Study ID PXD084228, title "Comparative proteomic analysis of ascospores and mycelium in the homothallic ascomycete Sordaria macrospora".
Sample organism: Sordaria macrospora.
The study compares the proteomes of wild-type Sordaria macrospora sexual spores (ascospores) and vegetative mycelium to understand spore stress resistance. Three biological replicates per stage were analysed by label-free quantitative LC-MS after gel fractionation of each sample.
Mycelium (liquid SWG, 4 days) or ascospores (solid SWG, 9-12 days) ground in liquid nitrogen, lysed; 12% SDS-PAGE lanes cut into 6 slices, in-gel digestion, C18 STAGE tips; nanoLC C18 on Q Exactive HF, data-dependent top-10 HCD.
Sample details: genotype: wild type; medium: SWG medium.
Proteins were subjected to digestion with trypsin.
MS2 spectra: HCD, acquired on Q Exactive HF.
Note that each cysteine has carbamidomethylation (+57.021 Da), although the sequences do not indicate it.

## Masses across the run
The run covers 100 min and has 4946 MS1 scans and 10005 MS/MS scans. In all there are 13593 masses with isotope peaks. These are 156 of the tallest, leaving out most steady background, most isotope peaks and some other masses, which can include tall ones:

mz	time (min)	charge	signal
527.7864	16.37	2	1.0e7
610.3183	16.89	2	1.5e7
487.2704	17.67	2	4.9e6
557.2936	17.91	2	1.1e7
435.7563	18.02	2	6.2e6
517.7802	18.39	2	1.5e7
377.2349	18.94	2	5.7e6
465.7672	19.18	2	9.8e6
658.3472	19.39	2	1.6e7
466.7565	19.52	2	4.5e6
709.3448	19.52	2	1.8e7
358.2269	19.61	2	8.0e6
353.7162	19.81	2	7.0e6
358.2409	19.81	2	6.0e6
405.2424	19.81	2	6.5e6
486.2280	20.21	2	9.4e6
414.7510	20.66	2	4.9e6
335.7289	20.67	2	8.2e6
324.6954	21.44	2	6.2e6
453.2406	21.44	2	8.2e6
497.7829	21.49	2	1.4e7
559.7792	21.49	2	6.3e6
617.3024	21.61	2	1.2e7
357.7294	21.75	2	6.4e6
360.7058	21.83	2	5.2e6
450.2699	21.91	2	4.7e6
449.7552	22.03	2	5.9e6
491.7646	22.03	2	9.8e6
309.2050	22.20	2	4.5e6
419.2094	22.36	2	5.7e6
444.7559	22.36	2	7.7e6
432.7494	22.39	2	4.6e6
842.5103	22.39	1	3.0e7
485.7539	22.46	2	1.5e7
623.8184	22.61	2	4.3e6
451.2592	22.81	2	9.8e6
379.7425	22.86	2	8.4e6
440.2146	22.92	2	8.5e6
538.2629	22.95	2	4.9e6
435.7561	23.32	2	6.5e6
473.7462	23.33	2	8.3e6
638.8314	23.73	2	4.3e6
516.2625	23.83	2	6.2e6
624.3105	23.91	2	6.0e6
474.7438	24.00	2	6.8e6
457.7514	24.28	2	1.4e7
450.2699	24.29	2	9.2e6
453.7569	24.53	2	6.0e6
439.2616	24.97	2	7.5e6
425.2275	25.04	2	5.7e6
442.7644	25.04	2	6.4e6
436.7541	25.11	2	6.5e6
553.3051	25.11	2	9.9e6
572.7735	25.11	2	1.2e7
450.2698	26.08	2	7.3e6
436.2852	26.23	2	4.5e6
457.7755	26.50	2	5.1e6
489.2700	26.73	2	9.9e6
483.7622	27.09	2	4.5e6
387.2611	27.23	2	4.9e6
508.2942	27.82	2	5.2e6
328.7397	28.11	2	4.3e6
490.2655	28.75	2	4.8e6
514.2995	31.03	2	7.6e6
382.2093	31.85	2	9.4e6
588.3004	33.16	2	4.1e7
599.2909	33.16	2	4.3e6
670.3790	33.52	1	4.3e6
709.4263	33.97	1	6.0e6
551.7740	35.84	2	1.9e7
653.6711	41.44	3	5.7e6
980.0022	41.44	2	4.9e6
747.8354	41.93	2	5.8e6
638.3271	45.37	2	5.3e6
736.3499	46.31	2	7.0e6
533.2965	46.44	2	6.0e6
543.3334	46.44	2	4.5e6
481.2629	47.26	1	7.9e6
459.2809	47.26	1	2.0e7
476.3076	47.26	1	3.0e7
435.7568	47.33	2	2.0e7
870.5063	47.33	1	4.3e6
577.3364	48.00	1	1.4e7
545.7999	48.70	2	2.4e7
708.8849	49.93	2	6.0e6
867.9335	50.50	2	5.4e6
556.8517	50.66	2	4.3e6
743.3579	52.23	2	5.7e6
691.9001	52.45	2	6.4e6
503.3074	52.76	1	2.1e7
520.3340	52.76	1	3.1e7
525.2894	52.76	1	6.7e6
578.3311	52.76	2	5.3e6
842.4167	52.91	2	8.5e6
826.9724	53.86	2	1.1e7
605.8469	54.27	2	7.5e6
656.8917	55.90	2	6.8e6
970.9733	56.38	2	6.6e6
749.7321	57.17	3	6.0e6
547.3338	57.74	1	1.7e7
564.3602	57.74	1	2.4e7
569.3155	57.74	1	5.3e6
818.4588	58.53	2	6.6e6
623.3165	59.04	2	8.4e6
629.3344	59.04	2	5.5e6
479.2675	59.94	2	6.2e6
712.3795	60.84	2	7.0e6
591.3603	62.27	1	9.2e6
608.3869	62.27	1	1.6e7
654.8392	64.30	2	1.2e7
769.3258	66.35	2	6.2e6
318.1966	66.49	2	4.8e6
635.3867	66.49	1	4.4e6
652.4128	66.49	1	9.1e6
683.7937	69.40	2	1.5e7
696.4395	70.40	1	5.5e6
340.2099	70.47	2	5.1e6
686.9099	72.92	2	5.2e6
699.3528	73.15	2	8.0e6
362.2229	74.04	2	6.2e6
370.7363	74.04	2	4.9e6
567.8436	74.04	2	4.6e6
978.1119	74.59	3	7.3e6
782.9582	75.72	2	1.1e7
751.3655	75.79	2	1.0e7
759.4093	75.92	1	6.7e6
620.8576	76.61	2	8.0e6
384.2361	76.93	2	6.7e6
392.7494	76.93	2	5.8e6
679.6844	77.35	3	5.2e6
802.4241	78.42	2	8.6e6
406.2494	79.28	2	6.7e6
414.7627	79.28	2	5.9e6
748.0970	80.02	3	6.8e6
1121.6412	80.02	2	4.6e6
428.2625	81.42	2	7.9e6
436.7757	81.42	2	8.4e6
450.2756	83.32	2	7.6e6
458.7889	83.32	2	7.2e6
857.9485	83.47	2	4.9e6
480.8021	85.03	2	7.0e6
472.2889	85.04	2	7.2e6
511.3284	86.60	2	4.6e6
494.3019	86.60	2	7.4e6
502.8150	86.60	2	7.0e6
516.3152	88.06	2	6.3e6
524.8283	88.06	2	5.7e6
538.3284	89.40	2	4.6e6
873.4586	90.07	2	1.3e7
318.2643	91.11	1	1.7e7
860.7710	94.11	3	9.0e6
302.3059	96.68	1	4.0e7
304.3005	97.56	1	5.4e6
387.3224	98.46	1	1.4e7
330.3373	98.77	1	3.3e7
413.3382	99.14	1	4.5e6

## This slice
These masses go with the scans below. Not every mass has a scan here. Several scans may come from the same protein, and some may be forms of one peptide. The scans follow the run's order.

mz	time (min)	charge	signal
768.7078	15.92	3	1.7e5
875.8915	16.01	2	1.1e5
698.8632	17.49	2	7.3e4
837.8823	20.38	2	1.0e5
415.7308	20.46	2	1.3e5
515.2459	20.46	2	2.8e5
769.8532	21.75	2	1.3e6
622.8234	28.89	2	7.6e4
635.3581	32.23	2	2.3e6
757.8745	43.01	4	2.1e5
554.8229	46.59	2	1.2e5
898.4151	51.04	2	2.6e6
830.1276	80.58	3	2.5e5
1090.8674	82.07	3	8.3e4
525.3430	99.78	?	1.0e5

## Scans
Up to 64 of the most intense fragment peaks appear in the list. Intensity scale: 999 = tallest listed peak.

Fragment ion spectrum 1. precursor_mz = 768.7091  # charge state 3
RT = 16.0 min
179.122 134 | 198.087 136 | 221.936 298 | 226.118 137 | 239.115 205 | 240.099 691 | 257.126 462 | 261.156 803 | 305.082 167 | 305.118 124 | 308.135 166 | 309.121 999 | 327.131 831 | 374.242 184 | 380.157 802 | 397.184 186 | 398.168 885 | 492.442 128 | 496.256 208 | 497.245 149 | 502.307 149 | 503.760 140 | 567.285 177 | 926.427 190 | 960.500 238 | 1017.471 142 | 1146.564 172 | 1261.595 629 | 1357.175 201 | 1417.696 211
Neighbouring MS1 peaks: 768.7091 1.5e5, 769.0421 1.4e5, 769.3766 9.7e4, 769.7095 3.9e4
Peak annotations: 261.156 [y2 +NK]; 374.242 [y3 +I]; 502.307 [y4 +Q]; 960.500 [y8]; 1146.564 [y10 +DA]; 1261.595 [y11 +D]; 1417.696 [y13 +GV]; 257.126 [b2 +QQ]; 239.115 [b2-H2O]; 240.099 [b2-NH3]; 327.131 [b3-NH3]; 397.184 [b4-H2O]; 398.168 [b4-NH3]; 496.256 [b5-H2O]; 497.245 [b5-NH3]; 567.285 [b6-H2O]; 926.427 [b11-H2O]
Leading candidate: QQSAVAGSGTGVDDASNKEQINK
Confidence: 0.90
From: Uncharacterized protein (SMACR_00703, A0A8S8ZWT8)

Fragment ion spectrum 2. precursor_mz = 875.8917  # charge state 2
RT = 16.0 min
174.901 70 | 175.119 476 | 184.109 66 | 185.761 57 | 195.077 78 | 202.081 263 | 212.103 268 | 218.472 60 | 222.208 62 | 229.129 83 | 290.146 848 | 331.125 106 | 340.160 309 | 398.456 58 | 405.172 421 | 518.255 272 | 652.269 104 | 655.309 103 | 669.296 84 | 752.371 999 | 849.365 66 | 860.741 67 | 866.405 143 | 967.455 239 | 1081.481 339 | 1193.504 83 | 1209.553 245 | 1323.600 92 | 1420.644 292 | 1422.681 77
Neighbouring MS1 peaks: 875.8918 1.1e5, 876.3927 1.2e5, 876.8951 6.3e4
Peak annotations: 175.119 [y1 +R]; 290.146 [y2 +D]; 405.172 [y3 +D]; 518.255 [y4 +I]; 655.309 [y5 +H]; 752.371 [y6 +P]; 866.405 [y7 +N]; 967.455 [y8 +T]; 1081.481 [y9 +N]; 1209.553 [y10 +Q]; 1323.600 [y11 +N]; 1420.644 [y12 +P]; 331.125 [b3 +[Acetyl]-SSN]; 652.269 [b6-H2O]; 184.109 [int NP-CO]; 202.081 [int SN]; 212.103 [int NP]; 340.160 [int PNQ]; 669.296 [int PNQNTN]
Leading candidate: [Acetyl]-SSNPNQNTNPHIDDR
Confidence: 0.99
From: Uncharacterized protein (SMACR_03041, A0A8S8ZVW5)

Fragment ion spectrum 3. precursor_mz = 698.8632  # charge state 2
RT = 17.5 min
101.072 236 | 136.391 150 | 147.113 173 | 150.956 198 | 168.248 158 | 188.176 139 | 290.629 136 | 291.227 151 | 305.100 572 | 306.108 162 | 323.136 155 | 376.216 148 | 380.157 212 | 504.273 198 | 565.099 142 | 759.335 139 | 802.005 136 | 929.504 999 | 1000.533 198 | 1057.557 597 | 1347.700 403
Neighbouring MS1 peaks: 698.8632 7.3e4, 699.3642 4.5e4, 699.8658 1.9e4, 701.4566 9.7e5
Peak annotations: 147.113 [y1 +K]; 376.216 [y4 +TGA]; 504.273 [y6 +AG]; 929.504 [y10]; 1000.533 [y11 +A]; 1057.557 [y12 +G]; 323.136 [b3-NH3]; 380.157 [b4-NH3]; 101.072 [immonium Q]
Leading candidate: NPQGAPTNLAGTGAK
Confidence: 0.90
From: Iron-sulfur cluster assembly protein (SMACR_09022, A0A8S8ZZR3)

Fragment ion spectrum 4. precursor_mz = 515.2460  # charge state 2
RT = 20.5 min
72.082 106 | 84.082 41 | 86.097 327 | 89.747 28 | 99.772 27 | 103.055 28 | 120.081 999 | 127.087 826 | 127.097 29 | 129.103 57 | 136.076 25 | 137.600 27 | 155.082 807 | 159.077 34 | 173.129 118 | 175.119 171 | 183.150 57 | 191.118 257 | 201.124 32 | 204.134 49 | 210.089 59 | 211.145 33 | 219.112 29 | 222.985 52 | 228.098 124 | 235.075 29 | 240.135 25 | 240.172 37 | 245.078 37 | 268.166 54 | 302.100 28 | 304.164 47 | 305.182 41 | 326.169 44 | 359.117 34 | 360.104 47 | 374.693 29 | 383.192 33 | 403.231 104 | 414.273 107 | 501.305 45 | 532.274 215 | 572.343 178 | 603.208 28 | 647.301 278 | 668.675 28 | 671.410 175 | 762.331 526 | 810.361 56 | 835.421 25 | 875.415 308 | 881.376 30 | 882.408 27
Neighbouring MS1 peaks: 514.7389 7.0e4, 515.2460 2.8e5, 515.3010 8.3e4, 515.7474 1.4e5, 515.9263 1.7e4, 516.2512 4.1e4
Peak annotations: 175.119 [y1 +R]; 304.164 [y2 +E]; 403.231 [y3 +V]; 532.274 [y4 +E]; 647.301 [y5 +D]; 762.331 [y6 +D]; 875.415 [y7 +L]; 155.082 [b2 +GP]; 268.166 [b3 +L]; 383.192 [b4 +D]; 127.087 [a2]; 240.172 [a3]; 183.150 [int PL-CO]; 211.145 [int PL]; 245.078 [int DE]; 360.104 [int DDE]; 72.082 [immonium V]; 86.097 [immonium L/I]
Leading candidate: GPLDDEVER
Confidence: 0.99
From: Uncharacterized protein (SMACR_00703, A0A8S8ZWT8)

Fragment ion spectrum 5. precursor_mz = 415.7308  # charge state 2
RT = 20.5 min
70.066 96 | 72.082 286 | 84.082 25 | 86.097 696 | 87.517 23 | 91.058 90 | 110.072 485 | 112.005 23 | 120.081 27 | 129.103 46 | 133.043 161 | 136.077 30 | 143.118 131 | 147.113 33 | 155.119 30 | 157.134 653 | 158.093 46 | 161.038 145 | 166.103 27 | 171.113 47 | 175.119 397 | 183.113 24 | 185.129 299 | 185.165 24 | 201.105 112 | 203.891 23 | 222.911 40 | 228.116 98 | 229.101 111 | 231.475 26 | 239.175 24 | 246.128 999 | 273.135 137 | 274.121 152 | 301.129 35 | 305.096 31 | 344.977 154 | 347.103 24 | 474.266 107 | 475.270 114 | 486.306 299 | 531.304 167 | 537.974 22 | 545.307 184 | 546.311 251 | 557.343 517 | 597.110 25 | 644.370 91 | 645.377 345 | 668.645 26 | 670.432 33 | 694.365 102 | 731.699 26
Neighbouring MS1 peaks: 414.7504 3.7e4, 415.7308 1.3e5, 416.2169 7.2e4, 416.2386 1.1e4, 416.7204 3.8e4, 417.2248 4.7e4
Peak annotations: 175.119 [y1 +R]; 486.306 [y4 +PTL]; 557.343 [y5 +A]; 670.432 [y6 +I]; 274.121 [b2 +CI]; 158.093 [y1-NH3]; 133.043 [a1]; 246.128 [a2]; 157.134 [int IA-CO]; 185.129 [int IA]; 70.066 [immonium P]; 86.097 [immonium L/I]
Leading candidate: CIAPTLR
Confidence: 0.95
From: Scytalone dehydratase-like domain-containing protein (SMACR_02101, A0A8S8ZLP5)

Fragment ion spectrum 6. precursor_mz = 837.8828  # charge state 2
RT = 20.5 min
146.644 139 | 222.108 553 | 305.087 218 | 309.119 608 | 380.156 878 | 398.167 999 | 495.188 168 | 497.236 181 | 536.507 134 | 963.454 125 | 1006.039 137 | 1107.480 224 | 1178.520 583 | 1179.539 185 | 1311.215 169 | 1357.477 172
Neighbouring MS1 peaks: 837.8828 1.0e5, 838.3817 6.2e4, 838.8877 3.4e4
Peak annotations: 963.454 [y10]; 1107.480 [y12 +GS]; 1178.520 [y13 +A]; 398.167 [b4]; 497.236 [b5 +V]; 309.119 [b3-H2O]; 380.156 [b4-H2O]
Leading candidate: [Gln->pyro-Glu]-QQSAVAGSGTGVDDASNK
Confidence: 0.60
Other possibilities: another sequence or form (prob. 0.40)
From: Uncharacterized protein (SMACR_00703, A0A8S8ZWT8), if the peptide is right

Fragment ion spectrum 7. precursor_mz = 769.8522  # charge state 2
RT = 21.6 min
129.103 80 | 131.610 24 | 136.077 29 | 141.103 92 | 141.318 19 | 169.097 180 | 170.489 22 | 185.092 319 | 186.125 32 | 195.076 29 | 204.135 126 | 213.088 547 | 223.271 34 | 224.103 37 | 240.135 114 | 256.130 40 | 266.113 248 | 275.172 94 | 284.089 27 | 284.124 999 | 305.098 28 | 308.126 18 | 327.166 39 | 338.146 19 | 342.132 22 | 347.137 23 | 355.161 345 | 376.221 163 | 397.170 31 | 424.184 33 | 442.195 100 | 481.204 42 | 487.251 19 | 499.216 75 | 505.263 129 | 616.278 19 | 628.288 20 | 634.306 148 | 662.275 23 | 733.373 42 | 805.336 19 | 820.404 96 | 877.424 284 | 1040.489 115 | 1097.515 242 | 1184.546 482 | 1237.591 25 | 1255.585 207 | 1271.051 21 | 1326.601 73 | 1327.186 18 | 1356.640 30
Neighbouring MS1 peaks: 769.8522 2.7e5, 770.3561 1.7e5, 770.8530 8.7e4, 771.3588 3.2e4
Peak annotations: 204.135 [y2 +GK]; 275.172 [y3 +A]; 376.221 [y4 +T]; 505.263 [y5 +E]; 634.306 [y6 +E]; 733.373 [y7 +V]; 820.404 [y8 +S]; 877.424 [y9 +G]; 1040.489 [y10 +Y]; 1097.515 [y11 +G]; 1184.546 [y12 +S]; 1255.585 [y13 +A]; 628.288 [y13(2+)]; 213.088 [b2 +DP]; 284.124 [b3 +A]; 355.161 [b4 +A]; 442.195 [b5 +S]; 499.216 [b6 +G]; 662.275 [b7 +Y]; 129.103 [y1-H2O]; 186.125 [y2-H2O]; 487.251 [y5-H2O]; 195.076 [b2-H2O]; 266.113 [b3-H2O]; 424.184 [b5-H2O]; 481.204 [b6-H2O]; 185.092 [a2]; 256.130 [a3]; 327.166 [a4]; 141.103 [int PA-CO]; 169.097 [int PA]; 240.135 [int PAA]; 308.126 [int SGY]; 136.077 [immonium Y]
Leading candidate: DPAASGYGSVEETAGK
Confidence: 0.99
From: Uncharacterized protein (SMACR_03041, A0A8S8ZVW5)

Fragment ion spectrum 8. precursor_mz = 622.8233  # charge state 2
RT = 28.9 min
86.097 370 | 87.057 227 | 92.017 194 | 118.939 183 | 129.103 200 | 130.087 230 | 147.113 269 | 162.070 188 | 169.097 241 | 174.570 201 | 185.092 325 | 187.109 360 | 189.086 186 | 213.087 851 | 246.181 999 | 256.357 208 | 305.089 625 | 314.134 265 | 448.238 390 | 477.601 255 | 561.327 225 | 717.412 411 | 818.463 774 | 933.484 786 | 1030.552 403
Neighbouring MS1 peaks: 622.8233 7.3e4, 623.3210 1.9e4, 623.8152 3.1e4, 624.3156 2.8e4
Peak annotations: 147.113 [y1 +K]; 246.181 [y2 +V]; 448.238 [y4 +SD]; 561.327 [y5 +I]; 717.412 [y7 +GV]; 818.463 [y8 +T]; 933.484 [y9 +D]; 1030.552 [y10 +P]; 129.103 [y1-H2O]; 130.087 [y1-NH3]; 187.109 [a2]; 185.092 [int DP-CO]; 213.087 [int DP]; 314.134 [int PDT]; 86.097 [immonium L/I]
Leading candidate: VDPDTGVISDVK
Confidence: 0.99
From: Iron-sulfur cluster assembly protein (SMACR_09022, A0A8S8ZZR3)

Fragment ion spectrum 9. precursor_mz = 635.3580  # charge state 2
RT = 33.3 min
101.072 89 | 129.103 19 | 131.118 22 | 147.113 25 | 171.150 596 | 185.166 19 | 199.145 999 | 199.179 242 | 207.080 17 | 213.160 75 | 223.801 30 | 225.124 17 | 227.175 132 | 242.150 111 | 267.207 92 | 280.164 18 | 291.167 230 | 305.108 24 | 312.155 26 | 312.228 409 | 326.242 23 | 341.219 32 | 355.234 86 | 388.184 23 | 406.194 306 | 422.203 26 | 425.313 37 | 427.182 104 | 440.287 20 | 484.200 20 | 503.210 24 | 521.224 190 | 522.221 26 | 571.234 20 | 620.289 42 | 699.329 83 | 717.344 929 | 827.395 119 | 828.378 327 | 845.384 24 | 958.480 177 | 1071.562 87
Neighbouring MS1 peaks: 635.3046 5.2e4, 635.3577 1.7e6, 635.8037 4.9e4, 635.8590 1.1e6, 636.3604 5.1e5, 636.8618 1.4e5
Peak annotations: no assignments
Leading candidate: not identified

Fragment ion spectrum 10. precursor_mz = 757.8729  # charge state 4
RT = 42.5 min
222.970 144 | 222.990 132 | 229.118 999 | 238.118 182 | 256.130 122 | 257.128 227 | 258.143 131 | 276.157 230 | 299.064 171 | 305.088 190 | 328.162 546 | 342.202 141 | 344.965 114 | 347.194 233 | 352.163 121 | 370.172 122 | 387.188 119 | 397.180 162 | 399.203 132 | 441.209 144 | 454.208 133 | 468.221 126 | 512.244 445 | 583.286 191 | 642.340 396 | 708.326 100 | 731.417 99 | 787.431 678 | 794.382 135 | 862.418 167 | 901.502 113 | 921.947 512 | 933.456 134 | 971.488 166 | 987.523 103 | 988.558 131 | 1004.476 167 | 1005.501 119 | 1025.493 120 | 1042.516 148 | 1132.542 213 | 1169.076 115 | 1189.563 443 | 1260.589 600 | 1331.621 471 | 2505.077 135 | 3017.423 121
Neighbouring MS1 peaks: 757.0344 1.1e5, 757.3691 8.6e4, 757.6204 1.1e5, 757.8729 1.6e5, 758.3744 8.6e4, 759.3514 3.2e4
Peak annotations: no assignments
Leading candidate: unidentified

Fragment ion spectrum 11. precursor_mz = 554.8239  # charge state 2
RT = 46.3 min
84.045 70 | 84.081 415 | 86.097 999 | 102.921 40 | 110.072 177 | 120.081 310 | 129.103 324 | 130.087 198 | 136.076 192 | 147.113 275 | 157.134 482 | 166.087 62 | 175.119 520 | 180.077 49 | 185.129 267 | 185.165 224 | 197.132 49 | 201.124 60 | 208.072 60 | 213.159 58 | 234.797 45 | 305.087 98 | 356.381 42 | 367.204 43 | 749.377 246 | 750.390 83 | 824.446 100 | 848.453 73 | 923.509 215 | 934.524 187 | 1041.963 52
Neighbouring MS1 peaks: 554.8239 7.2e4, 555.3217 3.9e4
Peak annotations: no assignments
Leading candidate: unidentified

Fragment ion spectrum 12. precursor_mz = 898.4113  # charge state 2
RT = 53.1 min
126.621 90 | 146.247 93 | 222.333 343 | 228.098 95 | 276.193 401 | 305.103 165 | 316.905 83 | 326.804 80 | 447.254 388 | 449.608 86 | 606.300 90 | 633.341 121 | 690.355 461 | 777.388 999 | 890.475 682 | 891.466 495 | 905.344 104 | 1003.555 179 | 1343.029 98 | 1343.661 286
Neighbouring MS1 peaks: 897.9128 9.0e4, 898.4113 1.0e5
Peak annotations: no assignments
Leading candidate: none found

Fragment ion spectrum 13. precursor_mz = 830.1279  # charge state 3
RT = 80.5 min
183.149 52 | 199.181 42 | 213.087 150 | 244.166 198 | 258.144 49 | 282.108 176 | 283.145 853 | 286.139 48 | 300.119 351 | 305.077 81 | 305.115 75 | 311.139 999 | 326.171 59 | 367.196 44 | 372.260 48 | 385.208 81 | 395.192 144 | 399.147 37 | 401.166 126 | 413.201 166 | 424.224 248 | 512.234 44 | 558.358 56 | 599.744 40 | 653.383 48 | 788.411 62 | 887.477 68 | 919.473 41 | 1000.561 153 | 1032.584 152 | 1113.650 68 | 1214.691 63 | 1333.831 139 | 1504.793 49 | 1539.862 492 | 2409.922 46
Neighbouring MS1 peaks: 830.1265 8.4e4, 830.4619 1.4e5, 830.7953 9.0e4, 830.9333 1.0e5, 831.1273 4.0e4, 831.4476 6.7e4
Peak annotations: 244.166 [y2 +PK]; 372.260 [y3 +K]; 558.358 [y5 +SV]; 788.411 [y7 +DD]; 887.477 [y8 +V]; 1000.561 [y9 +L]; 1113.650 [y10 +L]; 1214.691 [y11 +T]; 1539.862 [y14 +PLD]; 311.139 [b2 +YF]; 424.224 [b3 +I]; 283.145 [a2]; 213.087 [int PD]; 282.108 [int PDS-H2O]; 300.119 [int PDS]; 326.171 [int LPD]; 413.201 [int LPDS]; 653.383 [int PLDTLL]
Leading candidate: YFILPDSLPLDTLLVDDSVKPK
Confidence: 0.99
From: Small nuclear ribonucleoprotein Sm D1 (SMACR_00442, A0A8S8ZUI7)

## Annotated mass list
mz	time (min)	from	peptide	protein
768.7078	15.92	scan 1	QQSAVAGSGTGVDDASNKEQINK	Uncharacterized protein (A0A8S8ZWT8)
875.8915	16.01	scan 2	[Acetyl]-SSNPNQNTNPHIDDR	Uncharacterized protein (A0A8S8ZVW5)
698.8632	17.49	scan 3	NPQGAPTNLAGTGAK	Iron-sulfur cluster assembly protein (A0A8S8ZZR3)
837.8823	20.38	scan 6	[Gln->pyro-Glu]-QQSAVAGSGTGVDDASNK (uncertain)	Uncharacterized protein (A0A8S8ZWT8), if the peptide is right
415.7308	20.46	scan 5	CIAPTLR	Scytalone dehydratase-like domain-containing protein (A0A8S8ZLP5)
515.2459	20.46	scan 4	GPLDDEVER	Uncharacterized protein (A0A8S8ZWT8)
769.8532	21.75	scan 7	DPAASGYGSVEETAGK	Uncharacterized protein (A0A8S8ZVW5)
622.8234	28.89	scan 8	VDPDTGVISDVK	Iron-sulfur cluster assembly protein (A0A8S8ZZR3)
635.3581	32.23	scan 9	unknown	-
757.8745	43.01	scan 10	unknown	-
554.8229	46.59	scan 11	unknown	-
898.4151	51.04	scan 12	unknown	-
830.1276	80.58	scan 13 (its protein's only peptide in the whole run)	YFILPDSLPLDTLLVDDSVKPK	Small nuclear ribonucleoprotein Sm D1 (A0A8S8ZUI7) (rests on one peptide)
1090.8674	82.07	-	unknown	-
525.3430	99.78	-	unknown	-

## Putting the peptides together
- Scans 1 and 4: 2 peptides of Uncharacterized protein (SMACR_00703, A0A8S8ZWT8). These scans cover residues 21-43 and 55-63 of its 75 residues. Scan 6 may belong here too.
- Scans 2 and 7: 2 peptides of Uncharacterized protein (SMACR_03041, A0A8S8ZVW5). These scans cover residues 2-16 and 72-87 of its 106 residues.
- Scans 3 and 8: 2 peptides of Iron-sulfur cluster assembly protein (SMACR_09022, A0A8S8ZZR3). These scans cover residues 85-96 and 164-178 of its 188 residues.